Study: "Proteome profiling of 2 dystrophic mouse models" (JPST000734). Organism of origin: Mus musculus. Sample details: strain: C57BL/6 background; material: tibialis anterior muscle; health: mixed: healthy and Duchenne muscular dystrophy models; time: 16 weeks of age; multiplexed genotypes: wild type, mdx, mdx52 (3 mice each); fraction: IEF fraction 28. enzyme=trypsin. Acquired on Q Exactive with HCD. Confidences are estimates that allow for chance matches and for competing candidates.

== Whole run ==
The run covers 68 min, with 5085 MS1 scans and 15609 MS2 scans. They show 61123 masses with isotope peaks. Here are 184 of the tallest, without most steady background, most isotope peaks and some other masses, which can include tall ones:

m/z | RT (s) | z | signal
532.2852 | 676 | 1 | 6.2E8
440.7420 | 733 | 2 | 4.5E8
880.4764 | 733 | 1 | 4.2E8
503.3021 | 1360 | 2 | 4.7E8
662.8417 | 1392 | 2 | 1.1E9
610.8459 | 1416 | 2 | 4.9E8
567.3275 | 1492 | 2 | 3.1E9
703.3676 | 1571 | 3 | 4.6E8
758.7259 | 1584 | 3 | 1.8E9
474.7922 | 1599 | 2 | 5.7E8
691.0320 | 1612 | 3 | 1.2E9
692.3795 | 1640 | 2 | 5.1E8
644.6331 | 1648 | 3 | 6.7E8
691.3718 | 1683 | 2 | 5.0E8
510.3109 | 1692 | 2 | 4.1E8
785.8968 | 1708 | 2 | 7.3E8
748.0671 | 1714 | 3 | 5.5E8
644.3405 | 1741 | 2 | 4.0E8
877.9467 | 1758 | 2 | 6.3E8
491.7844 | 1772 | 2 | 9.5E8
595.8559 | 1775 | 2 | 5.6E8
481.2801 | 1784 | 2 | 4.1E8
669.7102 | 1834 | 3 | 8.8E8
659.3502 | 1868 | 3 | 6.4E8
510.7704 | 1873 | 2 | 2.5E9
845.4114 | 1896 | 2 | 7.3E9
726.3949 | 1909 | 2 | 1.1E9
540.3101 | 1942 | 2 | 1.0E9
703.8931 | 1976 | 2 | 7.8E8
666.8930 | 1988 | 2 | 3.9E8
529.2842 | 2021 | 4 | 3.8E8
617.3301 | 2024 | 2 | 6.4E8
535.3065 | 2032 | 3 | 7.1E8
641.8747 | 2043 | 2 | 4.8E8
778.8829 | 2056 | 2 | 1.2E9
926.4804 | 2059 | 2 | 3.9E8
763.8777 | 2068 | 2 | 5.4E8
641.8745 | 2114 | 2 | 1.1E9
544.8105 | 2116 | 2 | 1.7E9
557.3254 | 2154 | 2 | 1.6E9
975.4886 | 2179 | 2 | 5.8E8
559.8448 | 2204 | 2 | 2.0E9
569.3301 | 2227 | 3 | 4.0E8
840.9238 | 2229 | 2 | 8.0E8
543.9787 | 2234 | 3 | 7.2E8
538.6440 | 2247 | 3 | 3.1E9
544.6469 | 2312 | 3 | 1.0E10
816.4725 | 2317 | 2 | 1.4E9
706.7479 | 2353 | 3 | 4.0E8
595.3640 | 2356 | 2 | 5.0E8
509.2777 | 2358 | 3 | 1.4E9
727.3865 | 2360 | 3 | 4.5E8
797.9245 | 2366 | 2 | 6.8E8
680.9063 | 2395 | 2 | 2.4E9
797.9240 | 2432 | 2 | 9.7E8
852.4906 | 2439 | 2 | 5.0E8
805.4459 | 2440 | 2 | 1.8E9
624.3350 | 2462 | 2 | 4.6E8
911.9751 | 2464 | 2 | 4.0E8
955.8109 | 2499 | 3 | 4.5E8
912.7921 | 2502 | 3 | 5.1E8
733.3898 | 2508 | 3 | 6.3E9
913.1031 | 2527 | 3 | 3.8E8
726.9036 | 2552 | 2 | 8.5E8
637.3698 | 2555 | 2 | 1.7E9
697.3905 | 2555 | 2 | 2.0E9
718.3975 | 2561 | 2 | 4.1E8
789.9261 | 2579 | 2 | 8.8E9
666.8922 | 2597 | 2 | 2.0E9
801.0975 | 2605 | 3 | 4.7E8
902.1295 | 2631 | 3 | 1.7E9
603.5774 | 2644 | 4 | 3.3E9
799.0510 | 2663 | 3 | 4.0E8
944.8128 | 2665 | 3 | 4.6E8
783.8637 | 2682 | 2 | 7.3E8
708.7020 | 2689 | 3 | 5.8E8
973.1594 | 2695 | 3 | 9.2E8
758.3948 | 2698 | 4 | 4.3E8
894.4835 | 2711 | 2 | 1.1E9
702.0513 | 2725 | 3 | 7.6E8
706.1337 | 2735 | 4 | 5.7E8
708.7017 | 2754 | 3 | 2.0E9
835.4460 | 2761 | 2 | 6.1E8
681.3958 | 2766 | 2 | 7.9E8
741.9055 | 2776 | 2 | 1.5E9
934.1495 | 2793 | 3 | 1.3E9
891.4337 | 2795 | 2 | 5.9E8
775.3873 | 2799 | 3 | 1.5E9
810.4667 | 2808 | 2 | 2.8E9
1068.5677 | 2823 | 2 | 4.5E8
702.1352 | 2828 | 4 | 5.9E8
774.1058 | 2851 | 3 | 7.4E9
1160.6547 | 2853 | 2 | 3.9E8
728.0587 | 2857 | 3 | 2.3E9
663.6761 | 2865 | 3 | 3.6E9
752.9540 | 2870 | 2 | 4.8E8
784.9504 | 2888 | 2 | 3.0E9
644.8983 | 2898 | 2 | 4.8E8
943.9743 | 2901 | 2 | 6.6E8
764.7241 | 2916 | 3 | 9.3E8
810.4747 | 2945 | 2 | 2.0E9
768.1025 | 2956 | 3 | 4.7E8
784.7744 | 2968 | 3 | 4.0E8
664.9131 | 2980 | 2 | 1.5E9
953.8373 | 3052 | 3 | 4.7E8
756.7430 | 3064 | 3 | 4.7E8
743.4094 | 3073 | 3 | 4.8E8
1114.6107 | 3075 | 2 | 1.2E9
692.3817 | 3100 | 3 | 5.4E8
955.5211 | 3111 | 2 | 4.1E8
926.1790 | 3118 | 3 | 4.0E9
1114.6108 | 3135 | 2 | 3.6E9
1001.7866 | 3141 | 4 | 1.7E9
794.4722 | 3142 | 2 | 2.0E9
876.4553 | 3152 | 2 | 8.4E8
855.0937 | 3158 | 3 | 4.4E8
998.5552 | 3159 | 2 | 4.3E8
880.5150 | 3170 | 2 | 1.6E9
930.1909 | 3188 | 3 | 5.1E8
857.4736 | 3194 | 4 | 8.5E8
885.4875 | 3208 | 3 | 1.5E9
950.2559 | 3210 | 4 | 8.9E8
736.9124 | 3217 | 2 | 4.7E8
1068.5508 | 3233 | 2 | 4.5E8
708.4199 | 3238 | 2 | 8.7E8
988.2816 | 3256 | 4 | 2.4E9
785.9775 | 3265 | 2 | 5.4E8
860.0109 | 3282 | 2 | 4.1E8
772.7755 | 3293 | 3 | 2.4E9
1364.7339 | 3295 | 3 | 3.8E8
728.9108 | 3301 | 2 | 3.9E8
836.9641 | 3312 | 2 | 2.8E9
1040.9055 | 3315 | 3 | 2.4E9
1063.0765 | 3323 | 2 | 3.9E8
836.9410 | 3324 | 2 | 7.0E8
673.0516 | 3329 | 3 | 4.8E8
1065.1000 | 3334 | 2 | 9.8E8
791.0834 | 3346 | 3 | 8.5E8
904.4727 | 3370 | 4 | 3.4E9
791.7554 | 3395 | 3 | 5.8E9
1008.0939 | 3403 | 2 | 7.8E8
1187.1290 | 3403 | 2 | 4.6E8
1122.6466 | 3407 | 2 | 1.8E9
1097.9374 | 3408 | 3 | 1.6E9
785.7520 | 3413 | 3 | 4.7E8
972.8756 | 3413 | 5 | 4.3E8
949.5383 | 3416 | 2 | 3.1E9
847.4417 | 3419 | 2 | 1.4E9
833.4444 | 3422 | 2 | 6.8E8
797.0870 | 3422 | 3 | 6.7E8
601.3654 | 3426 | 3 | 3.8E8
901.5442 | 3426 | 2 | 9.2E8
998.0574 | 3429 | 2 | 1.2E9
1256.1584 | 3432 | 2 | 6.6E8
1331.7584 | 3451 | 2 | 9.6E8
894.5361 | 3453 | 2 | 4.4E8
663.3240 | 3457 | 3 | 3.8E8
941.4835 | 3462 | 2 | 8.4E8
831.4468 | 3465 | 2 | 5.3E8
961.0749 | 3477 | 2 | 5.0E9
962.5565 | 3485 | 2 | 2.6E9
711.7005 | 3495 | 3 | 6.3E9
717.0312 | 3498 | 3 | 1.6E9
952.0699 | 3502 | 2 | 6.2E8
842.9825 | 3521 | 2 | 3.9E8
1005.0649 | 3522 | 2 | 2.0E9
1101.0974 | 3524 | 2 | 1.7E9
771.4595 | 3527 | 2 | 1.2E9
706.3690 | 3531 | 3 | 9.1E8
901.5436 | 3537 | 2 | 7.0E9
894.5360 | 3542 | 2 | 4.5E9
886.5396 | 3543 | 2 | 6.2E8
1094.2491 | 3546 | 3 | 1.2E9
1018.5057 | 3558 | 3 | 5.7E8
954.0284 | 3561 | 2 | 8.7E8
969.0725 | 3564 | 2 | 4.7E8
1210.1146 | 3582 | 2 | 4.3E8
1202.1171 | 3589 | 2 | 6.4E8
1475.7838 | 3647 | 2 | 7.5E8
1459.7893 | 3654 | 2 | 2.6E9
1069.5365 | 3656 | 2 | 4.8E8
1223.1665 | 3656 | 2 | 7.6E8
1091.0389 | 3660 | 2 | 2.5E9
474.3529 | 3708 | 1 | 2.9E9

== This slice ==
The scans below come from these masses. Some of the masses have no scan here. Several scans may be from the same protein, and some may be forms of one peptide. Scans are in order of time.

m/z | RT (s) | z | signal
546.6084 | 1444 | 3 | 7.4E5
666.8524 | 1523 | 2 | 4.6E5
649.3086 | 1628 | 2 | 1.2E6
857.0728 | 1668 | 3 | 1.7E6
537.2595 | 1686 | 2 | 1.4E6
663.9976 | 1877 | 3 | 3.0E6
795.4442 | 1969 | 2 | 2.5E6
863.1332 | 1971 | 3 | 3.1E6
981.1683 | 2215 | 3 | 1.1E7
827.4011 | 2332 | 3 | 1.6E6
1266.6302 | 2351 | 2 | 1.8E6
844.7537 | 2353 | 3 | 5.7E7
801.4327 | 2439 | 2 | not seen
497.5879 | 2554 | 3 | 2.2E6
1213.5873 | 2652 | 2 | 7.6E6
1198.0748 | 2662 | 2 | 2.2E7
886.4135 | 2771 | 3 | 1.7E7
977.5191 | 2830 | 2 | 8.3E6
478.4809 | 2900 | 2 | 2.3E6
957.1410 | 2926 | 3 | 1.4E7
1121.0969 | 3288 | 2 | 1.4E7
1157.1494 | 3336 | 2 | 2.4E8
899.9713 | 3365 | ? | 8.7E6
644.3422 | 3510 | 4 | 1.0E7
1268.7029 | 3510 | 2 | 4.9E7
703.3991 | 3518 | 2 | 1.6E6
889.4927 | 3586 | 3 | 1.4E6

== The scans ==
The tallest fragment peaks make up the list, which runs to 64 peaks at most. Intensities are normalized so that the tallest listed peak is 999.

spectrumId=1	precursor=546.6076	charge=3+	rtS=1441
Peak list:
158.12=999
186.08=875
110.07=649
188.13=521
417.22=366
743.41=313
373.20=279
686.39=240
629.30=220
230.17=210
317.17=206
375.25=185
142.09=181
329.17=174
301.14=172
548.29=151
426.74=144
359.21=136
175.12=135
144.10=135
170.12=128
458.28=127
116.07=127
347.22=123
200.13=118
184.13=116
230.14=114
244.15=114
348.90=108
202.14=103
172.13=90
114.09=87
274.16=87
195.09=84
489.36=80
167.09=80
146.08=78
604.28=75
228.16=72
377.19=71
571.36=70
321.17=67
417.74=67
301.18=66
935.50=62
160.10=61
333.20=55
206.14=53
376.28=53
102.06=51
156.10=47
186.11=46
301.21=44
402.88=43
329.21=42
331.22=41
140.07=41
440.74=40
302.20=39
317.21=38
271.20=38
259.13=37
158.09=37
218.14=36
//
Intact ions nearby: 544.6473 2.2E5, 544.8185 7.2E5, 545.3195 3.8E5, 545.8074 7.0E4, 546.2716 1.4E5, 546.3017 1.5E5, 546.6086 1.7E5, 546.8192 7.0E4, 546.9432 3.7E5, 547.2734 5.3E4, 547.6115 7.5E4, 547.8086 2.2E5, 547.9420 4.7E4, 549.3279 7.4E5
Sequence: [+229.1629]-EVLDGHEPDGGQR
Estimated confidence: 0.99
Competing matches: none
Interpreted peaks: {"y1": 175.12, "y4": 417.22, "y6": 629.30, "b1": 359.21, "b2": 458.28, "b3": 571.36, "b4": 686.39, "b5": 743.41, "b6^2": 440.74, "y1-NH3": 158.09, "a1": 331.22, "Imm-E": 102.06, "Imm-H": 110.07, "cleaved tag": 230.17}

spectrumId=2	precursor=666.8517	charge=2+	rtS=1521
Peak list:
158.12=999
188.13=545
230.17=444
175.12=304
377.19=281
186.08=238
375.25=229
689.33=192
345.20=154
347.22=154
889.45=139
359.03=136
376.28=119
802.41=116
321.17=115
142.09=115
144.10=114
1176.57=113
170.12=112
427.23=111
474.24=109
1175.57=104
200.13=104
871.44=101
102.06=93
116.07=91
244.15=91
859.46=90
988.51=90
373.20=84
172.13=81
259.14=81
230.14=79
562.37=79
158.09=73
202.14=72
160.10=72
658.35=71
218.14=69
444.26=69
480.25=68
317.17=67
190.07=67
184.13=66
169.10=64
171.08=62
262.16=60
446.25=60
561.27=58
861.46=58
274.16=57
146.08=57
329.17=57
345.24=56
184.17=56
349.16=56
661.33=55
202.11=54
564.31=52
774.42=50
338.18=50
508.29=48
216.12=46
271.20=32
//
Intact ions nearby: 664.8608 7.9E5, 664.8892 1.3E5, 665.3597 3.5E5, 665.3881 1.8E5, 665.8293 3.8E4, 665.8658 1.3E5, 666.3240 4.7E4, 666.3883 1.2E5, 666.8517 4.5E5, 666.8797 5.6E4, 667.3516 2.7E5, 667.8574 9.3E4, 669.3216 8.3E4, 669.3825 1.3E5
Sequence: [+229.1629]-DESQLSPATR
Estimated confidence: 0.99
Competing matches: none
Interpreted peaks: {"y1": 175.12, "y4": 444.26, "y8": 859.46, "y9": 988.51, "b1": 345.20, "b2": 474.24, "b3": 561.27, "b4": 689.33, "b5": 802.41, "b6": 889.45, "y1-NH3": 158.09, "y2-NH3": 259.14, "y4-NH3": 427.23, "b6-H2O": 871.44, "a2": 446.25, "a4": 661.33, "a5": 774.42, "Imm-E": 102.06, "cleaved tag": 230.17}

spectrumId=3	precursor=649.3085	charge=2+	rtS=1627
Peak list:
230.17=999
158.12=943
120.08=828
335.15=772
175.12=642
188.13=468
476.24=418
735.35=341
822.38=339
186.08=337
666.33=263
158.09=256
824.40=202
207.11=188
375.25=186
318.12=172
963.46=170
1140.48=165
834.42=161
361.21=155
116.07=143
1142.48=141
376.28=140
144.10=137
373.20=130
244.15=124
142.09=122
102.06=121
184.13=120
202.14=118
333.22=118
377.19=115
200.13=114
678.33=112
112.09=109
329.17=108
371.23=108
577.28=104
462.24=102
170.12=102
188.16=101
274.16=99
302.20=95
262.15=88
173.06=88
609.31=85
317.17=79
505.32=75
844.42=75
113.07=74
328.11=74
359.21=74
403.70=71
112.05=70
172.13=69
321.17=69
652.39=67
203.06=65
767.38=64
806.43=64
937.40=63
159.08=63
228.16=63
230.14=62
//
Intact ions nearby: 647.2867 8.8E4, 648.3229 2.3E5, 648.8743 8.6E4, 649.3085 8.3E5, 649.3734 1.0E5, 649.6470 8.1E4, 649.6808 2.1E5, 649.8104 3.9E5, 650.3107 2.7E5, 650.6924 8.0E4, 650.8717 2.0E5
Sequence: [+229.1629]-MDTTGVEC[+57.0215]R
Estimated confidence: 0.99
Competing matches: none
Interpreted peaks: {"y1": 175.12, "y2": 335.15, "y7": 822.38, "y8": 937.40, "b1": 361.21, "b2": 476.24, "b3": 577.28, "b4": 678.33, "b5": 735.35, "b6": 834.42, "b7": 963.46, "y1-NH3": 158.09, "y2-NH3": 318.12, "a1": 333.22, "a6": 806.43, "Imm-E": 102.06, "Imm-R-NH3": 112.09, "cleaved tag": 230.17}

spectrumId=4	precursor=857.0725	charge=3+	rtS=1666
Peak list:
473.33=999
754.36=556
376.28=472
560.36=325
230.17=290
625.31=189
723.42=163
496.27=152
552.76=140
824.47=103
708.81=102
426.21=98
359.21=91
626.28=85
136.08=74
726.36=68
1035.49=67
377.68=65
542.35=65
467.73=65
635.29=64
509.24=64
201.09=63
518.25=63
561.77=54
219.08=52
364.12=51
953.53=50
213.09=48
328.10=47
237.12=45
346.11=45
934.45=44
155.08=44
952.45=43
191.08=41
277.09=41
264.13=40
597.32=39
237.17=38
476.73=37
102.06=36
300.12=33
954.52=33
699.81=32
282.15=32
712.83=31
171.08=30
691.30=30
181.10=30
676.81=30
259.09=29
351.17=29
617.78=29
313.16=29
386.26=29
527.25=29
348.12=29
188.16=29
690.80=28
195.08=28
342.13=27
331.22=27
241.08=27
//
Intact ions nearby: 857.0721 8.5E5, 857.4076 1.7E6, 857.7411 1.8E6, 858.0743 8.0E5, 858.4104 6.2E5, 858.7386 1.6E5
Sequence: [+229.1629]-EHEEPTTSEM[+15.9949]AEETYSPK[+229.1629]
Estimated confidence: 0.99
Competing matches: none
Interpreted peaks: {"y1": 376.28, "y2": 473.33, "y2^2": 237.17, "y3": 560.36, "y4": 723.42, "y5": 824.47, "b1": 359.21, "b2": 496.27, "b3": 625.31, "b3^2": 313.16, "b4": 754.36, "b4^2": 377.68, "b5^2": 426.21, "b6": 952.45, "b6^2": 476.73, "b7^2": 527.25, "b9^2": 635.29, "b10^2": 708.81, "y3-H2O": 542.35, "b6-H2O": 934.45, "b6-H2O^2": 467.73, "b7-H2O": 1035.49, "b7-H2O^2": 518.25, "b8-H2O^2": 561.77, "b10-H2O^2": 699.81, "a1": 331.22, "a3": 597.32, "a4": 726.36, "internal M[+15.9949]A-CO": 191.08, "internal AE": 201.09, "internal M[+15.9949]A": 219.08, "internal EE-H2O": 241.08, "internal EE": 259.09, "internal EM[+15.9949]": 277.09, "internal SEM[+15.9949]-H2O": 346.11, "internal EM[+15.9949]A": 348.12, "internal SEM[+15.9949]": 364.12, "Imm-E": 102.06, "Imm-Y": 136.08, "cleaved tag": 230.17}

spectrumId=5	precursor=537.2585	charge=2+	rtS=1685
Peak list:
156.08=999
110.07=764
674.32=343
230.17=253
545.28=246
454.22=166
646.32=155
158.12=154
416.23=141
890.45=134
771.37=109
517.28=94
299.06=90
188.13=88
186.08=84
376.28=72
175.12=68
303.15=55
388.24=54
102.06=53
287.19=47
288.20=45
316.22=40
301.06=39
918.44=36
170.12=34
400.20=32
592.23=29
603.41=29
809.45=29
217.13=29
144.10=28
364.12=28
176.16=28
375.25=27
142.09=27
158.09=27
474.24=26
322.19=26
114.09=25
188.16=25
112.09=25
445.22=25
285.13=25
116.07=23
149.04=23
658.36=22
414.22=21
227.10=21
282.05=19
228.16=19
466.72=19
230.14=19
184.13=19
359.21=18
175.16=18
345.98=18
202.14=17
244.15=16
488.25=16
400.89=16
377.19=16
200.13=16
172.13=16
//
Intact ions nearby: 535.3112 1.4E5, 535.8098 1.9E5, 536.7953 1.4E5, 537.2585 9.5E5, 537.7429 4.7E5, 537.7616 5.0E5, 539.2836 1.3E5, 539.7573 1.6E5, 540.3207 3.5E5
Sequence: [+229.1629]-GEEEPFH
Estimated confidence: 0.98
Competing matches: none
Interpreted peaks: {"y1": 156.08, "y2": 303.15, "y3": 400.20, "b1": 287.19, "b2": 416.23, "b3": 545.28, "b4": 674.32, "b5": 771.37, "b6": 918.44, "y2-H2O": 285.13, "a2": 388.24, "a3": 517.28, "a4": 646.32, "a6": 890.45, "internal EP": 227.10, "Imm-E": 102.06, "Imm-H": 110.07, "cleaved tag": 230.17}

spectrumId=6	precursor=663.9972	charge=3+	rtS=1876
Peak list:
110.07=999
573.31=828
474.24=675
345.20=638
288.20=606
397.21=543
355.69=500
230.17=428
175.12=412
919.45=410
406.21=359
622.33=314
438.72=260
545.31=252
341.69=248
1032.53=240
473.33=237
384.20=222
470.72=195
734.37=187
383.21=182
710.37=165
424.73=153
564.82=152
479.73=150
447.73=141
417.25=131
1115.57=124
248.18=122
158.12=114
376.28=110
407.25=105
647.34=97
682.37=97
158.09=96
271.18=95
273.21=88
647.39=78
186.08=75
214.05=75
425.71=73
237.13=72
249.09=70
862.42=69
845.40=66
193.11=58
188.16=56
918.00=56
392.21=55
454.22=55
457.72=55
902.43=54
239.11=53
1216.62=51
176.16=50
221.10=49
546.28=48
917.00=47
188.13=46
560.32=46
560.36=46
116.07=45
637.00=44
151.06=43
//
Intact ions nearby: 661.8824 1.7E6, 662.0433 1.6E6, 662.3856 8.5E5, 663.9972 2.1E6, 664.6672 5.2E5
Sequence: [+229.1629]-N[+0.9840]EVHTM[+15.9949]LGQSTEEIR
Estimated confidence: 0.99
Competing matches: none
Interpreted peaks: {"y1": 175.12, "y2": 288.20, "y3": 417.25, "y5": 647.34, "y6": 734.37, "y7": 862.42, "y8": 919.45, "y9": 1032.53, "b1": 345.20, "b2": 474.24, "b3": 573.31, "b4": 710.37, "b4^2": 355.69, "b5^2": 406.21, "b6^2": 479.73, "y1-NH3": 158.09, "y2-NH3": 271.18, "y7-NH3": 845.40, "y8-NH3": 902.43, "y10-CH4SO": 1115.57, "y11-CH4SO": 1216.62, "b5-H2O^2": 397.21, "b6-H2O^2": 470.72, "a3": 545.31, "a4": 682.37, "internal HT-H2O": 221.10, "internal VH": 237.13, "internal HT": 239.11, "internal TM[+15.9949]": 249.09, "Imm-H": 110.07, "cleaved tag": 230.17}

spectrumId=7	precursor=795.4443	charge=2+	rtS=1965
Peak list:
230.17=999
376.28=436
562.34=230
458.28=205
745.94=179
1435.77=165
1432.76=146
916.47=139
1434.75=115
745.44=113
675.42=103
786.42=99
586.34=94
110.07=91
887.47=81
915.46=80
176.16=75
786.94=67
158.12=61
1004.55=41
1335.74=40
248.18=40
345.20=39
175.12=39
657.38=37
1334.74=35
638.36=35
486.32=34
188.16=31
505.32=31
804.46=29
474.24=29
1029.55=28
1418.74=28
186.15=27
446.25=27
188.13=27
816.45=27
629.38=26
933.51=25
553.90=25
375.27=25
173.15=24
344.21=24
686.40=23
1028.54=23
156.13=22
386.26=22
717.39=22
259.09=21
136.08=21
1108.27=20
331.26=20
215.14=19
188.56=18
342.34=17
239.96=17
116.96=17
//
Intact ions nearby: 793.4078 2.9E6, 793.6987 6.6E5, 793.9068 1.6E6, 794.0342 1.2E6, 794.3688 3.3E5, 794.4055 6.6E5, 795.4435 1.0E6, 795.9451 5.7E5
Sequence: [+229.1629]-K[+100.0160]QAEEIGEK[+229.1629]
Estimated confidence: 0.90
Competing matches: none
Interpreted peaks: {"y1": 376.28, "y2": 505.32, "y3": 562.34, "y4": 675.42, "y5": 804.46, "y6": 933.51, "y7": 1004.55, "b1": 458.28, "b2": 586.34, "b3": 657.38, "b4": 786.42, "b5": 915.46, "b6": 1028.54, "a3": 629.38, "a5": 887.47, "cleaved tag": 230.17, "b6 iso1": 1029.55}

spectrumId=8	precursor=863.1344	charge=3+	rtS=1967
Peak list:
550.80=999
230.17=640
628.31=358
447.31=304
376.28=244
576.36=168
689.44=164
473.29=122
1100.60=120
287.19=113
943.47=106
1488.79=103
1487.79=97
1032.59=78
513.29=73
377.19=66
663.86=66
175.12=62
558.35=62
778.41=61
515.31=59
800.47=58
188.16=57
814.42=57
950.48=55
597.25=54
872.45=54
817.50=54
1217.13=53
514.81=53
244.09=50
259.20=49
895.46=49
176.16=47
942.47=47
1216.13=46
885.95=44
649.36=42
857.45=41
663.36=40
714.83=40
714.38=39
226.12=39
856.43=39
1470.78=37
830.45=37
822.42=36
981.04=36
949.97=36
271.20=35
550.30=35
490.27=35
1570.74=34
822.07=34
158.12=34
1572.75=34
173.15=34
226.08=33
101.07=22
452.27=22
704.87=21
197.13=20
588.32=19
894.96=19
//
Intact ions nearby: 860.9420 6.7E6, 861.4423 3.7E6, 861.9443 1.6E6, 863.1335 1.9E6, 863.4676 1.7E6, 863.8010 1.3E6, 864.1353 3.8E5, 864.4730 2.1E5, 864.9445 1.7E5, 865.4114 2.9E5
Sequence: [+229.1629]-GPEN[+0.9840]K[+229.1629]DPQTESQQLEAK[+229.1629]
Estimated confidence: 0.99
Competing matches: none
Interpreted peaks: {"y1": 376.28, "y2": 447.31, "y3": 576.36, "y4": 689.44, "y5": 817.50, "y7": 1032.59, "y11": 1487.79, "b1": 287.19, "b3": 513.29, "b4": 628.31, "b6": 1100.60, "b6^2": 550.80, "b8^2": 663.36, "b10^2": 778.41, "b12^2": 885.95, "b13^2": 949.97, "y3-H2O": 558.35, "y5-NH3": 800.47, "b9-H2O^2": 704.87, "a1": 259.20, "parent-NH3^3": 857.45, "internal PQ": 226.12, "internal N[+0.9840]K[+229.1629]": 473.29, "internal N[+0.9840]K[+229.1629]D": 588.32, "internal PEN[+0.9840]K[+229.1629]D": 814.42, "Imm-Q": 101.07, "cleaved tag": 230.17, "b13^2 iso1": 950.48, "y11 iso1": 1488.79}

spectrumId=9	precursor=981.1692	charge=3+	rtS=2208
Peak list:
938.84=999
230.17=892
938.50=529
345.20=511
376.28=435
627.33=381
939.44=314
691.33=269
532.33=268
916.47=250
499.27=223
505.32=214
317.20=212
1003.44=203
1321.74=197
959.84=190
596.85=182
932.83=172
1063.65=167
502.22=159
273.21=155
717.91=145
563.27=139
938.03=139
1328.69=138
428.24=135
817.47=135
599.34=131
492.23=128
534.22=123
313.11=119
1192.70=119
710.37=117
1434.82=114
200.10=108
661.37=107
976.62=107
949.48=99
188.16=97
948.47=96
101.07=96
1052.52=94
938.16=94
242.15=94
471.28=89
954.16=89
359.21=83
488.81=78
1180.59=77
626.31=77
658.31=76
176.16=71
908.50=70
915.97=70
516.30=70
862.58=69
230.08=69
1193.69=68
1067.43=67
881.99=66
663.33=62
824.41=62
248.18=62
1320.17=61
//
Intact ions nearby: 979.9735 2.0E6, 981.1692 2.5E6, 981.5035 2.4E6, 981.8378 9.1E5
Sequence: [+229.1629]-DM[+15.9949]AQM[+15.9949]NDLQAQIEESNK[+229.1629]EK[+229.1629]
Estimated confidence: 0.99
Competing matches: none
Interpreted peaks: {"y1": 376.28, "y2": 505.32, "y3": 862.58, "y4": 976.62, "y4^2": 488.81, "y5": 1063.65, "y5^2": 532.33, "y6": 1192.70, "y6^2": 596.85, "y7": 1321.74, "y7^2": 661.37, "y8": 1434.82, "y8^2": 717.91, "y10^2": 817.47, "y12^2": 938.03, "b1": 345.20, "b2": 492.23, "b3": 563.27, "b4": 691.33, "b7": 1067.43, "b2-CH4SO": 428.24, "b3-CH4SO": 499.27, "b4-CH4SO": 627.33, "b7-CH4SO": 1003.44, "a1": 317.20, "a4": 663.33, "parent-CH4SO^3": 959.84, "Imm-Q": 101.07, "cleaved tag": 230.17}

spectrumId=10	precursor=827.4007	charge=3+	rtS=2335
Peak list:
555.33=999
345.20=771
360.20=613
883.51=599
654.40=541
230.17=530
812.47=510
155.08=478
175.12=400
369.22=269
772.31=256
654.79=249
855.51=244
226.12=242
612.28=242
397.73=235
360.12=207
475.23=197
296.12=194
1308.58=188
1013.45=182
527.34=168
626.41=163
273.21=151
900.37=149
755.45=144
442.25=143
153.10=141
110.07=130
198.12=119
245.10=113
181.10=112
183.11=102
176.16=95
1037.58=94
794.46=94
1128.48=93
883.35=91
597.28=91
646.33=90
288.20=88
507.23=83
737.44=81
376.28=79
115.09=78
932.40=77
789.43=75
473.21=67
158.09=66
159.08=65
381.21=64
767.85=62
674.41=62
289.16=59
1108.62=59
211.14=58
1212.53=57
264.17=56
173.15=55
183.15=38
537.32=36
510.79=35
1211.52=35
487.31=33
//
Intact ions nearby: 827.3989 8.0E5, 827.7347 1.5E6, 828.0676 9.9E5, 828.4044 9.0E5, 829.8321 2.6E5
Sequence: [+229.1629]-DPLVTGAPGAPM[+15.9949]DLQC[+57.0215]HDANR
Estimated confidence: 0.95
Competing matches: none
Interpreted peaks: {"y1": 175.12, "y2": 289.16, "y3": 360.20, "y4": 475.23, "y5": 612.28, "y6": 772.31, "y7": 900.37, "y8": 1013.45, "y8^2": 507.23, "y9": 1128.48, "b1": 345.20, "b2": 442.25, "b3": 555.33, "b4": 654.40, "b5": 755.45, "b6": 812.47, "b7": 883.51, "b9": 1037.58, "b10": 1108.62, "y1-NH3": 158.09, "y7-NH3": 883.35, "y10-CH4SO": 1211.52, "y11-CH4SO": 1308.58, "b3-H2O": 537.32, "b5-H2O": 737.44, "b6-H2O": 794.46, "a3": 527.34, "a4": 626.41, "a7": 855.51, "internal PG": 155.08, "internal TG": 159.08, "internal PL-CO": 183.15, "internal PL": 211.14, "internal GAP": 226.12, "internal PM[+15.9949]": 245.10, "internal PM[+15.9949]D": 360.12, "internal PM[+15.9949]DL": 473.21, "Imm-H": 110.07, "cleaved tag": 230.17}

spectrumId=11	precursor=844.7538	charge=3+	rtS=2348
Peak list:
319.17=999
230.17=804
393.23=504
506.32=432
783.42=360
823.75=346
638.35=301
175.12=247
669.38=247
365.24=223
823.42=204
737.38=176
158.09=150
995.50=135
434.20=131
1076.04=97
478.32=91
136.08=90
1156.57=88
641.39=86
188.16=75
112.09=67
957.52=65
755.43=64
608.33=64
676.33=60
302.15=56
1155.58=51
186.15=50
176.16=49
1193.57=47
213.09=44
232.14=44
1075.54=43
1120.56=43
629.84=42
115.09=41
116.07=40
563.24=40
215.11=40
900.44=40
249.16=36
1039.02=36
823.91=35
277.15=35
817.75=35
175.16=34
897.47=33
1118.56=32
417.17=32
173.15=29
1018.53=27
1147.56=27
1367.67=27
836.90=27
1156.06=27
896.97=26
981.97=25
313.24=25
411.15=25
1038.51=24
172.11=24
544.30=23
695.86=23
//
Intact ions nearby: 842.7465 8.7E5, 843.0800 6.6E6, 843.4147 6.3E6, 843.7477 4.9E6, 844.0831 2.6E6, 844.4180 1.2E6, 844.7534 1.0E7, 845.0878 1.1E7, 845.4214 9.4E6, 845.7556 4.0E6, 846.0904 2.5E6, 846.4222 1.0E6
Sequence: [+229.1629]-YLYNPDM[+15.9949]DNQK[+229.1629]LEDSGR
Estimated confidence: 0.99
Competing matches: none
Interpreted peaks: {"y1": 175.12, "y2": 232.14, "y3": 319.17, "y4": 434.20, "y5": 563.24, "y6": 676.33, "y9^2": 638.35, "y10^2": 695.86, "b1": 393.23, "b2": 506.32, "b3": 669.38, "b4": 783.42, "b6": 995.50, "y1-NH3": 158.09, "y2-NH3": 215.11, "y3-NH3": 302.15, "y4-NH3": 417.17, "y9-NH3^2": 629.84, "b8-CH4SO": 1193.57, "a1": 365.24, "a2": 478.32, "a3": 641.39, "a4": 755.43, "parent-CH4SO^3": 823.42, "internal PD": 213.09, "internal LY-CO": 249.16, "internal LY": 277.15, "Imm-R-NH3": 112.09, "Imm-Y": 136.08, "cleaved tag": 230.17, "parent-CH4SO^3 iso1": 823.75}

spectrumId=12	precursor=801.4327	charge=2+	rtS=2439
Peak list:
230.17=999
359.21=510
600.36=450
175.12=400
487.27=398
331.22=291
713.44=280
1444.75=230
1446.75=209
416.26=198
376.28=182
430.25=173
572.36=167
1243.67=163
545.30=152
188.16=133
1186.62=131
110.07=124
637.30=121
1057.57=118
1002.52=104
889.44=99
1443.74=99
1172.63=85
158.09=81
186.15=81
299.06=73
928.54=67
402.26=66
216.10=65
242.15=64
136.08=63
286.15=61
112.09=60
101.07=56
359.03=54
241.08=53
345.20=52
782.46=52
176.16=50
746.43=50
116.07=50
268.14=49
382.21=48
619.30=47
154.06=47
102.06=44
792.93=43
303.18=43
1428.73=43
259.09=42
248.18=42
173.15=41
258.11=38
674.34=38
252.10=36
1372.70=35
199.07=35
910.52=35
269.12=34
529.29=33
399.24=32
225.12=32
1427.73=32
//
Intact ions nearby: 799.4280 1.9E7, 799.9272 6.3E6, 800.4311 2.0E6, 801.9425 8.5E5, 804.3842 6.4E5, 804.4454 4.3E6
Sequence: [+229.1629]-EAGILSQEELQR
Estimated confidence: 0.90
Competing matches: none
Interpreted peaks: {"y1": 175.12, "y2": 303.18, "y3": 416.26, "y4": 545.30, "y5": 674.34, "y7": 889.44, "y8": 1002.52, "y10": 1172.63, "y11": 1243.67, "b1": 359.21, "b2": 430.25, "b3": 487.27, "b4": 600.36, "b5": 713.44, "b7": 928.54, "b8": 1057.57, "b9": 1186.62, "y1-NH3": 158.09, "y2-NH3": 286.15, "y3-NH3": 399.24, "b6-H2O": 782.46, "b7-H2O": 910.52, "a1": 331.22, "a2": 402.26, "a4": 572.36, "parent-NH3^2": 792.93, "internal SQ": 216.10, "internal EE-H2O": 241.08, "internal LQ": 242.15, "internal QE": 258.11, "internal EE": 259.09, "Imm-Q": 101.07, "Imm-E": 102.06, "Imm-R-NH3": 112.09, "cleaved tag": 230.17}

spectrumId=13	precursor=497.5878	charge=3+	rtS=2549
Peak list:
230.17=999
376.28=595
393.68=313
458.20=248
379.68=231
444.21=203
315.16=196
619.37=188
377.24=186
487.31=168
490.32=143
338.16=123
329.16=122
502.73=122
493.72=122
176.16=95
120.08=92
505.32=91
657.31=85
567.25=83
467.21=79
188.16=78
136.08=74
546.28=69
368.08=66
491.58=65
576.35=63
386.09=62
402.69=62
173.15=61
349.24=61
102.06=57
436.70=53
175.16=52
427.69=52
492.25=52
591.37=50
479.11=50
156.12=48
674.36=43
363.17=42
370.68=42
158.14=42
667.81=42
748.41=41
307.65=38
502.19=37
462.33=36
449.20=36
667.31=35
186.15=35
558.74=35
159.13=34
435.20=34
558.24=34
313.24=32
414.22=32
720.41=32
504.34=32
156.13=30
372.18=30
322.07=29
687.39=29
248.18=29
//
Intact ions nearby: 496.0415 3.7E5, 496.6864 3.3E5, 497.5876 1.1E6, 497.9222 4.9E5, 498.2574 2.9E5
Sequence: unassigned

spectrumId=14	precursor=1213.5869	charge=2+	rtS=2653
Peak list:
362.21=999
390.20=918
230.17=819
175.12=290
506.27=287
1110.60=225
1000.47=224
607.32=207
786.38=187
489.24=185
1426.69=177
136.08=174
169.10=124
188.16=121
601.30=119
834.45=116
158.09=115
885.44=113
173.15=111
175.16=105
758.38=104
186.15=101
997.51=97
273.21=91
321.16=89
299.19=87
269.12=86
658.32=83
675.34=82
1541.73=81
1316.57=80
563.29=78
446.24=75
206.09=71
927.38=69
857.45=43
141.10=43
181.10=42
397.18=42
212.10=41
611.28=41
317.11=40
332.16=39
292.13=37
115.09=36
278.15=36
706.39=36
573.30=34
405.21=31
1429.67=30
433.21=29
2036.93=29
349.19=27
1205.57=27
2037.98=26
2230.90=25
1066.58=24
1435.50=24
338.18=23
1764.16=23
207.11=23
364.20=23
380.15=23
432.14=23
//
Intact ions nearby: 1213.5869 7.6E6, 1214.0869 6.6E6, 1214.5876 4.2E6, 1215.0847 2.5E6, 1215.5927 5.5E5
Sequence: [+229.1629]-C[+57.0215]PNGQVDSNDIYQVTPAYR
Estimated confidence: 0.99
Competing matches: none
Interpreted peaks: {"y1": 175.12, "y2": 338.18, "y4": 506.27, "y5": 607.32, "y6": 706.39, "y7": 834.45, "y8": 997.51, "y9": 1110.60, "y12": 1426.69, "y13": 1541.73, "b1": 390.20, "b3": 601.30, "b4": 658.32, "b5": 786.38, "b6": 885.44, "b7": 1000.47, "b10": 1316.57, "b11": 1429.67, "y1-NH3": 158.09, "y2-NH3": 321.16, "y4-NH3": 489.24, "a1": 362.21, "a3": 573.30, "a5": 758.38, "a6": 857.45, "internal PA-CO": 141.10, "internal PA": 169.10, "internal PN": 212.10, "internal PNG": 269.12, "internal YQ": 292.13, "internal DSN": 317.11, "internal PAY": 332.16, "internal PNGQ": 397.18, "internal IYQ": 405.21, "internal DSND": 432.14, "internal TPAY": 433.21, "internal PNGQVD": 611.28, "Imm-Y": 136.08, "cleaved tag": 230.17}

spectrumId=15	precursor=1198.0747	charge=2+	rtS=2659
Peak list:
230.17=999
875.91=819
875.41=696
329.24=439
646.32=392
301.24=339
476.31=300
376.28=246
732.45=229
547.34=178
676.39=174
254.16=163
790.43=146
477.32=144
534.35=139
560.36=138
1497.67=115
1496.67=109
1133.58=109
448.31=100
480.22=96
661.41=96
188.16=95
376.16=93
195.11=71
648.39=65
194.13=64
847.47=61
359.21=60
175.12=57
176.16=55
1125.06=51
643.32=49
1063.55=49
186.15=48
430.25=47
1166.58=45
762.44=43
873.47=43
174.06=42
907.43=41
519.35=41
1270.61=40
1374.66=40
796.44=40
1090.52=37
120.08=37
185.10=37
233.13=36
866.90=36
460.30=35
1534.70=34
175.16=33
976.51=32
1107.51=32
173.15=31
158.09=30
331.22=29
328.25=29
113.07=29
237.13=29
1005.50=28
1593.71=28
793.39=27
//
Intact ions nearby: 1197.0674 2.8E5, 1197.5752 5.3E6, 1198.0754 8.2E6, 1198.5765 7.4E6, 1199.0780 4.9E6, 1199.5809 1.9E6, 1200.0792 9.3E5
Sequence: [+229.1629]-EATDPRPYEAENAIESW[+31.9898]R
Estimated confidence: 0.90
Competing matches: none
Interpreted peaks: {"y1": 175.12, "y3": 480.22, "y6": 793.39, "y7": 907.43, "y9": 1107.51, "y12": 1496.67, "y14^2": 875.41, "b1": 359.21, "b2": 430.25, "b4": 646.32, "y1-NH3": 158.09, "y2-NH3": 376.16, "y14-NH3^2": 866.90, "a1": 331.22, "internal PRPYE": 643.32, "cleaved tag": 230.17, "y14^2 iso1": 875.91, "y12 iso1": 1497.67}

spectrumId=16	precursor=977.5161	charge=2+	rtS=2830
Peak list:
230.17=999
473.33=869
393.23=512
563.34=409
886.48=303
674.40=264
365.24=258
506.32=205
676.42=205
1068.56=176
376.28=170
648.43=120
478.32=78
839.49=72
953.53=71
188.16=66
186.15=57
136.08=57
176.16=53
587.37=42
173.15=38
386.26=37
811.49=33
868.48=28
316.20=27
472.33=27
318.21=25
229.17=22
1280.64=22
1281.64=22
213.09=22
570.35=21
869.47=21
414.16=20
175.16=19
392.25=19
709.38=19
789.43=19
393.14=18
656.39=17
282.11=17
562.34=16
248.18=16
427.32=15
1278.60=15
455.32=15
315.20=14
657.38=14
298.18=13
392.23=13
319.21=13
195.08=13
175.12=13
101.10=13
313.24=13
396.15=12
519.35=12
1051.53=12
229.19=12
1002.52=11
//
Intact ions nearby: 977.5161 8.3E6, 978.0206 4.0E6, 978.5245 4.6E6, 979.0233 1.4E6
Sequence: [+229.1629]-YLGLYNDPN[+0.9840]SNPK[+229.1629]
Estimated confidence: 0.99
Competing matches: none
Interpreted peaks: {"y1": 376.28, "y2": 473.33, "y3": 587.37, "y4": 674.40, "y5": 789.43, "y6": 886.48, "b1": 393.23, "b2": 506.32, "b3": 563.34, "b4": 676.42, "b5": 839.49, "b6": 953.53, "b7": 1068.56, "b9": 1280.64, "y2-H2O": 455.32, "y3-NH3": 570.35, "y4-H2O": 656.39, "y6-H2O": 868.48, "b7-NH3": 1051.53, "a1": 365.24, "a2": 478.32, "a4": 648.43, "a5": 811.49, "internal DP": 213.09, "internal YND": 393.14, "internal PN[+0.9840]SN": 414.16, "Imm-Y": 136.08, "cleaved tag": 230.17, "b9 iso1": 1281.64}

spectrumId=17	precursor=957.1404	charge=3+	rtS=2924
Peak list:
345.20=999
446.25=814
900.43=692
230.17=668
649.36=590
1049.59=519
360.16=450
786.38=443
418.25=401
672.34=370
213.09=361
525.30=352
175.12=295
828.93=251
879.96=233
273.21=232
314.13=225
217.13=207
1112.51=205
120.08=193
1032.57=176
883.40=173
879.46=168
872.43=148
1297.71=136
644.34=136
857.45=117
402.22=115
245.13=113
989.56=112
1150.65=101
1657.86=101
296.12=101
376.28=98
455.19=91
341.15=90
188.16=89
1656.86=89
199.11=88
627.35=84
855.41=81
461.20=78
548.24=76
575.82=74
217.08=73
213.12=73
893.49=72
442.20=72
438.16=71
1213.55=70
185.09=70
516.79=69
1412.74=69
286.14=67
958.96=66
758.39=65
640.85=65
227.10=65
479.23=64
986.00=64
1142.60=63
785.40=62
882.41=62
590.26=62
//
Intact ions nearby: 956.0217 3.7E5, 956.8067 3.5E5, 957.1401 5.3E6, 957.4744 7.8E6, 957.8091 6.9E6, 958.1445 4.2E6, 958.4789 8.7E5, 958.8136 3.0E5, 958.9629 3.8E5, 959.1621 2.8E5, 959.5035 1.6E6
Sequence: [+229.1629]-DTPENNPDTPFDFTPE[+14.0157]NYK[+229.1629]R
Estimated confidence: 0.85
Competing matches: none
Interpreted peaks: {"y1": 175.12, "y6": 1049.59, "y6^2": 525.30, "y7": 1150.65, "y7^2": 575.82, "y8": 1297.71, "y8^2": 649.36, "y9": 1412.74, "y11": 1656.86, "y11^2": 828.93, "y12^2": 879.46, "b1": 345.20, "b2": 446.25, "b4": 672.34, "b5": 786.38, "b6": 900.43, "b8": 1112.51, "b9": 1213.55, "y6-NH3": 1032.57, "y6-NH3^2": 516.79, "b6-H2O": 882.41, "b6-NH3": 883.40, "a2": 418.25, "a4": 644.34, "a5": 758.39, "a6": 872.43, "internal PD-CO": 185.09, "internal TP": 199.11, "internal PD": 213.09, "internal DT": 217.08, "internal PF-CO": 217.13, "internal PE": 227.10, "internal PF": 245.13, "internal PDT-H2O": 296.12, "internal PDT": 314.13, "internal PEN": 341.15, "internal PFD": 360.16, "internal PENN": 455.19, "internal DTPF": 461.20, "Imm-F": 120.08, "cleaved tag": 230.17, "y12^2 iso1": 879.96, "y11 iso1": 1657.86}

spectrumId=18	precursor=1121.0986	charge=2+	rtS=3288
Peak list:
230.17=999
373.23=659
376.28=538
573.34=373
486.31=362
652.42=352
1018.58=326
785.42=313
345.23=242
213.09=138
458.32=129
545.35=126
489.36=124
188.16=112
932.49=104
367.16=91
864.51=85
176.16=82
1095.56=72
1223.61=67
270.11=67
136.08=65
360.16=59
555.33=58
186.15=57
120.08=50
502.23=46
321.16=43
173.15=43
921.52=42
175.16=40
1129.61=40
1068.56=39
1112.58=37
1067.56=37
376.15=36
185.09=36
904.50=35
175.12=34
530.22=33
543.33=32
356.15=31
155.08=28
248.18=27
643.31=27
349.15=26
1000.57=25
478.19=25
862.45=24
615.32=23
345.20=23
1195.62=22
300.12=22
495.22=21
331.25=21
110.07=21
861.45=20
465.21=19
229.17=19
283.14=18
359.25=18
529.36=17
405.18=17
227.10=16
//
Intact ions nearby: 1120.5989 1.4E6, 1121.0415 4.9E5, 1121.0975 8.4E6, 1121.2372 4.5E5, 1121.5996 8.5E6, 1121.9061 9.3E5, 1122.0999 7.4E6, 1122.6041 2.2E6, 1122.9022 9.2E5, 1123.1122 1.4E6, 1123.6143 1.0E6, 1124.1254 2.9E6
Sequence: [+229.1629]-E[+14.0157]LSPDFYQPGPDYIK[+229.1629]
Estimated confidence: 0.90
Competing matches: none
Interpreted peaks: {"y1": 376.28, "y2": 489.36, "y3": 652.42, "y5": 864.51, "y6": 921.52, "y7": 1018.58, "b1": 373.23, "b2": 486.31, "b3": 573.34, "b5": 785.42, "b6": 932.49, "b7": 1095.56, "b8": 1223.61, "y1-NH3": 359.25, "y6-NH3": 904.50, "y7-H2O": 1000.57, "y8-NH3": 1129.61, "b3-H2O": 555.33, "a1": 345.23, "a2": 458.32, "a3": 545.35, "a7": 1067.56, "a8": 1195.62, "parent-NH3^2": 1112.58, "internal PG": 155.08, "internal SP": 185.09, "internal PD": 213.09, "internal GPD": 270.11, "internal SPD": 300.12, "internal PDF": 360.16, "internal PGPD": 367.16, "internal PDY": 376.15, "internal PGPDY": 530.22, "internal PGPDYI": 643.31, "Imm-F": 120.08, "Imm-Y": 136.08, "cleaved tag": 230.17, "a7 iso1": 1068.56}

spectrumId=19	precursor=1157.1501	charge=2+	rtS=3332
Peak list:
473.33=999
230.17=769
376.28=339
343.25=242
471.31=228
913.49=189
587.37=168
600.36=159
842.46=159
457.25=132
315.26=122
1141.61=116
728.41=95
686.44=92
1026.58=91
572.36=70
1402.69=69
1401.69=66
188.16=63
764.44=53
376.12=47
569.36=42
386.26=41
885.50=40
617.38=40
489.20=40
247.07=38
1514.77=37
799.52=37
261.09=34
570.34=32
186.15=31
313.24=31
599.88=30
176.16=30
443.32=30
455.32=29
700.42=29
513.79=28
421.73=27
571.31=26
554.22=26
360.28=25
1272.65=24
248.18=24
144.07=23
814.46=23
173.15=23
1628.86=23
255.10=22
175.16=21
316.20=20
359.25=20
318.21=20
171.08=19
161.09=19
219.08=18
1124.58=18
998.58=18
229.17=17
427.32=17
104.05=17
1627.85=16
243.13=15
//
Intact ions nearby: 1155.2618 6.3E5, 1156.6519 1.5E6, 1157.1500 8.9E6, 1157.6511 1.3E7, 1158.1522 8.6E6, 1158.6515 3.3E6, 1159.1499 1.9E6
Sequence: [+229.1629]-LQEQNAIDMEIIVNPK[+229.1629]
Estimated confidence: 0.99
Competing matches: none
Interpreted peaks: {"y1": 376.28, "y2": 473.33, "y3": 587.37, "y4": 686.44, "y5": 799.52, "b1": 343.25, "b2": 471.31, "b3": 600.36, "b4": 728.41, "b5": 842.46, "b6": 913.49, "b7": 1026.58, "b8": 1141.61, "b9": 1272.65, "b10": 1401.69, "b11": 1514.77, "b12": 1627.85, "y1-NH3": 359.25, "y2-H2O": 455.32, "y3-H2O": 569.36, "y3-NH3": 570.34, "b8-NH3": 1124.58, "a1": 315.26, "a2": 443.32, "a3": 572.36, "a4": 700.42, "a5": 814.46, "a6": 885.50, "a7": 998.58, "internal DM-CO": 219.08, "internal EI": 243.13, "internal DM": 247.07, "internal ME": 261.09, "internal DME": 376.12, "internal IDME": 489.20, "Imm-M": 104.05, "cleaved tag": 230.17, "b10 iso1": 1402.69, "b12 iso1": 1628.86}

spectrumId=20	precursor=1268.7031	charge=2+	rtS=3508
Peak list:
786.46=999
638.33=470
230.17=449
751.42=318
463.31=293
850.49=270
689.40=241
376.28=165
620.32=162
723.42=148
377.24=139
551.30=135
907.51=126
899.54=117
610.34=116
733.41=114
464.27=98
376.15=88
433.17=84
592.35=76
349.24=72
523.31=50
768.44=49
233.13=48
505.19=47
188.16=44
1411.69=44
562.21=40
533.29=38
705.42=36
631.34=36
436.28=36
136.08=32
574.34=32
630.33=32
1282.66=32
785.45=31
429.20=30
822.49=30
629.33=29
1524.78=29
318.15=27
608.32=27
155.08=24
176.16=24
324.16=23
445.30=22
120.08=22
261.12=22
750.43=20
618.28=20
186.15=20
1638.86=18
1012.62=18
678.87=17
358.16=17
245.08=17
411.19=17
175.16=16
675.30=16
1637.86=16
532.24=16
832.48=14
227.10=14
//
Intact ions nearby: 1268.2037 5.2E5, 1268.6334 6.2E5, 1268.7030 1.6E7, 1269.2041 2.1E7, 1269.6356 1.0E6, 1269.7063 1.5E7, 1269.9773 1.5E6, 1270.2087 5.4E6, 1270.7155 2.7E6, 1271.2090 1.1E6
Sequence: [+229.1629]-FSSSIVGPYDEIILPPESK[+229.1629]
Estimated confidence: 0.99
Competing matches: none
Interpreted peaks: {"y1": 376.28, "y2": 463.31, "y3": 592.35, "y4": 689.40, "y5": 786.46, "y6": 899.54, "y7": 1012.62, "b1": 377.24, "b2": 464.27, "b3": 551.30, "b4": 638.33, "b5": 751.42, "b6": 850.49, "b7": 907.51, "b10": 1282.66, "b11": 1411.69, "b12": 1524.78, "b13": 1637.86, "y2-H2O": 445.30, "y3-H2O": 574.34, "y5-H2O": 768.44, "b3-H2O": 533.29, "b4-H2O": 620.32, "b5-H2O": 733.41, "b6-H2O": 832.48, "a1": 349.24, "a2": 436.28, "a3": 523.31, "a4": 610.34, "a5": 723.42, "a6": 822.49, "internal GP": 155.08, "internal PE": 227.10, "internal PY-CO": 233.13, "internal DE": 245.08, "internal PY": 261.12, "internal GPY": 318.15, "internal PPE": 324.16, "internal DEI": 358.16, "internal PYD": 376.15, "internal PPES": 411.19, "internal GPYD": 433.17, "internal PYDE": 505.19, "internal PYDEI": 618.28, "Imm-F": 120.08, "Imm-Y": 136.08, "cleaved tag": 230.17, "b13 iso1": 1638.86}

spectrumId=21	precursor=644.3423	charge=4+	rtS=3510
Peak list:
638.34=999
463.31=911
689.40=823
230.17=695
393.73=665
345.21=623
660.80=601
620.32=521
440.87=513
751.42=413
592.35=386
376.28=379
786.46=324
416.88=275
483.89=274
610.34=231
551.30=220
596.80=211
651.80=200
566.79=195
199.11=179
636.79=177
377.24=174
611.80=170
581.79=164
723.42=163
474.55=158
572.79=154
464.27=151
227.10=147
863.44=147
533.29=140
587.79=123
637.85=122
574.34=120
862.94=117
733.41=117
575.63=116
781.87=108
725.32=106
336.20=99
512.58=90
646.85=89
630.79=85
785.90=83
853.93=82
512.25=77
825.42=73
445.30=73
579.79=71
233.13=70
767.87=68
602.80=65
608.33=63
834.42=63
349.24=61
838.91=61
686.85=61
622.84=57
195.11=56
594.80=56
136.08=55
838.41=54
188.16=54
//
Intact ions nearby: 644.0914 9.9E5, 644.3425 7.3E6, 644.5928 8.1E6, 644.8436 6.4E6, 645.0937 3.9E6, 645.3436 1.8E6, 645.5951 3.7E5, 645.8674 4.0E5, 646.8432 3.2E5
Relative to scan 20, the neutral mass is about 37.95 Da heavier. Shared peaks include that scan's b3, b4, b5, y1, y2, y3, y4 and y5.
Sequence: [+229.1629]-FSSSIVGPYDEIILPPESK[+229.1629] with a calcium ion in place of two protons (+37.947 Da) (unlocalised)
Estimated confidence: 0.90
Competing matches: none
Interpreted peaks: {"y1": 376.28, "y2": 463.31, "y3": 592.35, "y4": 689.40, "y4^2": 345.21, "y5": 786.46, "y5^2": 393.73, "y11^2": 785.90, "y12^2": 834.42, "y13^2": 862.94, "b1": 377.24, "b2": 464.27, "b3": 551.30, "b4": 638.34, "b5": 751.42, "y2-H2O": 445.30, "y3-H2O": 574.34, "y4-H2O^2": 336.20, "y12-H2O^2": 825.42, "y13-H2O^2": 853.93, "b3-H2O": 533.29, "b4-H2O": 620.32, "b5-H2O": 733.41, "a1": 349.24, "a4": 610.34, "a5": 723.42, "internal PP": 195.11, "internal PE-CO": 199.11, "internal PE": 227.10, "Imm-Y": 136.08, "cleaved tag": 230.17, "y13^2 iso1": 863.44}

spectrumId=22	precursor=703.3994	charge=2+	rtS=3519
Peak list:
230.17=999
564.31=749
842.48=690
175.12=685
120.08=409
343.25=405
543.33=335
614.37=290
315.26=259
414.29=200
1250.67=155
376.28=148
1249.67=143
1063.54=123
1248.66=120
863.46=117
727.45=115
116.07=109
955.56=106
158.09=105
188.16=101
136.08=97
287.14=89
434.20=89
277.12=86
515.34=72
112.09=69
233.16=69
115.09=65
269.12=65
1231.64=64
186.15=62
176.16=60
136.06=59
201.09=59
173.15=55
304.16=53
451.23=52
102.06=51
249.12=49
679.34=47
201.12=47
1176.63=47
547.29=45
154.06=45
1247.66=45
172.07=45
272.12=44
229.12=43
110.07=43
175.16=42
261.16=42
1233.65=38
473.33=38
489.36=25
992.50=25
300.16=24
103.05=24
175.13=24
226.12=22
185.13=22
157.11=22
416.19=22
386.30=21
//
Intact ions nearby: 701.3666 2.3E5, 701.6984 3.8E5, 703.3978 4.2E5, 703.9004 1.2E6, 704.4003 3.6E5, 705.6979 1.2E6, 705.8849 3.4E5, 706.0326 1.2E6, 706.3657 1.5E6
Sequence: [+229.1629]-LAEALDLFER
Estimated confidence: 0.99
Competing matches: none
Interpreted peaks: {"y1": 175.12, "y2": 304.16, "y3": 451.23, "y4": 564.31, "y5": 679.34, "y7": 863.46, "y8": 992.50, "y9": 1063.54, "b1": 343.25, "b2": 414.29, "b3": 543.33, "b4": 614.37, "b5": 727.45, "b6": 842.48, "b7": 955.56, "y1-H2O": 157.11, "y1-NH3": 158.09, "y2-NH3": 287.14, "y3-NH3": 434.20, "y4-NH3": 547.29, "a1": 315.26, "a2": 386.30, "a3": 515.34, "internal AL": 185.13, "internal AE": 201.09, "internal LD-CO": 201.12, "internal LD": 229.12, "internal LF-CO": 233.16, "internal FE-CO": 249.12, "internal LF": 261.16, "internal AEA": 272.12, "internal FE": 277.12, "internal ALD": 300.16, "Imm-E": 102.06, "Imm-R-NH3": 112.09, "Imm-F": 120.08, "cleaved tag": 230.17}

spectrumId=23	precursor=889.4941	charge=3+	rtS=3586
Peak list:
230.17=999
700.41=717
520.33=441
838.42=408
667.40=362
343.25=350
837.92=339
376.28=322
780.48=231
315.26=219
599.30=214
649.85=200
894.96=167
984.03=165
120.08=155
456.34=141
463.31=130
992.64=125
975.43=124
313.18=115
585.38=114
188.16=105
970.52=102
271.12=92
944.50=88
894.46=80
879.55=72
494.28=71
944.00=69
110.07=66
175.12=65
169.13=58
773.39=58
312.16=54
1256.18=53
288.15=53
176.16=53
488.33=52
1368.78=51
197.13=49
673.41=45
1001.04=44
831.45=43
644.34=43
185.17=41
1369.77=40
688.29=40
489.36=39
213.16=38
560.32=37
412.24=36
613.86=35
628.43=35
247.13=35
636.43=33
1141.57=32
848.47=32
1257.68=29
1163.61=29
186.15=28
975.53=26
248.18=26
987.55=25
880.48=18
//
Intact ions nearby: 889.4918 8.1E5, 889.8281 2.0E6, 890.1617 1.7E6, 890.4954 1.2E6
Sequence: [+229.1629]-ILEDMRPVDNFDLVLFGSK[+229.1629]
Estimated confidence: 0.99
Competing matches: none
Interpreted peaks: {"y1": 376.28, "y2": 463.31, "y3": 520.33, "y4": 667.40, "y5": 780.48, "y6": 879.55, "y7": 992.64, "y10": 1368.78, "y15^2": 984.03, "b1": 343.25, "b2": 456.34, "b3": 585.38, "b4": 700.41, "b5": 831.45, "b6": 987.55, "b6^2": 494.28, "b9^2": 649.85, "b12^2": 837.92, "b13^2": 894.46, "b14^2": 944.00, "y15-NH3^2": 975.53, "b6-NH3": 970.52, "a1": 315.26, "internal PV-CO": 169.13, "internal LV-CO": 185.17, "internal PV": 197.13, "internal LV": 213.16, "internal MR": 288.15, "internal PVD": 312.16, "internal PVDNFD": 688.29, "Imm-F": 120.08, "cleaved tag": 230.17, "b12^2 iso1": 838.42, "b13^2 iso1": 894.96, "b14^2 iso1": 944.50}

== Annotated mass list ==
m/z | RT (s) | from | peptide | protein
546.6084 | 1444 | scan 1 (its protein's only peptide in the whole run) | [+229.1629]-EVLDGHEPDGGQR | Acot1 (or a close relative) (rests on one peptide)
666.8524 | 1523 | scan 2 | [+229.1629]-DESQLSPATR | Plec
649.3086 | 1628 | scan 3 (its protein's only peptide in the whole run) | [+229.1629]-MDTTGVEC[+57.0215]R | Adcy9 (rests on one peptide)
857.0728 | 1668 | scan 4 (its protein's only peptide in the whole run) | [+229.1629]-EHEEPTTSEM[+15.9949]AEETYSPK[+229.1629] | Igfbp5 (rests on one peptide)
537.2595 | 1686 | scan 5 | [+229.1629]-GEEEPFH | Myom2
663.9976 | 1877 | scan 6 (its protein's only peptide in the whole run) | [+229.1629]-N[+0.9840]EVHTM[+15.9949]LGQSTEEIR | Apoe (rests on one peptide)
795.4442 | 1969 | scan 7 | [+229.1629]-K[+100.0160]QAEEIGEK[+229.1629] | Plec
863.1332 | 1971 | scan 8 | [+229.1629]-GPEN[+0.9840]K[+229.1629]DPQTESQQLEAK[+229.1629] | Bag3
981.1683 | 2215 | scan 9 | [+229.1629]-DM[+15.9949]AQM[+15.9949]NDLQAQIEESNK[+229.1629]EK[+229.1629] | Myo18a
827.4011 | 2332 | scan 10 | [+229.1629]-DPLVTGAPGAPM[+15.9949]DLQC[+57.0215]HDANR | Myom2
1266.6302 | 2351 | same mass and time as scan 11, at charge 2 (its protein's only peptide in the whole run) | [+229.1629]-YLYNPDM[+15.9949]DNQK[+229.1629]LEDSGR | Art3 (rests on one peptide)
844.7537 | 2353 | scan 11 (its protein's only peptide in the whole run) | [+229.1629]-YLYNPDM[+15.9949]DNQK[+229.1629]LEDSGR | Art3 (rests on one peptide)
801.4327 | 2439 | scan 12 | [+229.1629]-EAGILSQEELQR | Plec
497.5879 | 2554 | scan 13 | unknown | -
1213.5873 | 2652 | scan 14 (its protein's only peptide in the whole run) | [+229.1629]-C[+57.0215]PNGQVDSNDIYQVTPAYR | Tinagl1 (rests on one peptide)
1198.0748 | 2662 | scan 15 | [+229.1629]-EATDPRPYEAENAIESW[+31.9898]R | Capza2
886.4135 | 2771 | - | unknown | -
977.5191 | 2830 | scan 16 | [+229.1629]-YLGLYNDPN[+0.9840]SNPK[+229.1629] | Slc25a12
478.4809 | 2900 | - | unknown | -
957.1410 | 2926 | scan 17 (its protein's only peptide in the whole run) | [+229.1629]-DTPENNPDTPFDFTPE[+14.0157]NYK[+229.1629]R | Ndufv2 (rests on one peptide)
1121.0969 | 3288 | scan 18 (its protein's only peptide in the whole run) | [+229.1629]-E[+14.0157]LSPDFYQPGPDYIK[+229.1629] | Jph1 (rests on one peptide)
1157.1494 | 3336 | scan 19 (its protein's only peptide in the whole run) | [+229.1629]-LQEQNAIDMEIIVNPK[+229.1629] | Ugp2 (rests on one peptide)
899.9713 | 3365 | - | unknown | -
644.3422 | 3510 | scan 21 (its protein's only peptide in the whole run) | [+229.1629]-FSSSIVGPYDEIILPPESK[+229.1629] and a calcium ion in place of two protons (+37.947 Da), position not fixed by the fragments | Fahd2a (rests on one peptide)
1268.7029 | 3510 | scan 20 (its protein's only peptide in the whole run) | [+229.1629]-FSSSIVGPYDEIILPPESK[+229.1629] | Fahd2a (rests on one peptide)
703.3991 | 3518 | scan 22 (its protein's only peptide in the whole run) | [+229.1629]-LAEALDLFER | Ptcd1 (rests on one peptide)
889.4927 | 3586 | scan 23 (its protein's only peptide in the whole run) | [+229.1629]-ILEDMRPVDNFDLVLFGSK[+229.1629] | Itih1 (rests on one peptide)

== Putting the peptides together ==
- Scans 2, 7 and 12: 3 peptides of Plectin (Plec, Q9QXS1). These scans cover residues 723-732, 2553-2561 and 2804-2815 of its 4691 residues.
- Scans 5 and 10: 2 peptides of Myomesin 2 (Myom2, Q14BI5). These scans cover residues 251-257 and 376-396 of its 1463 residues.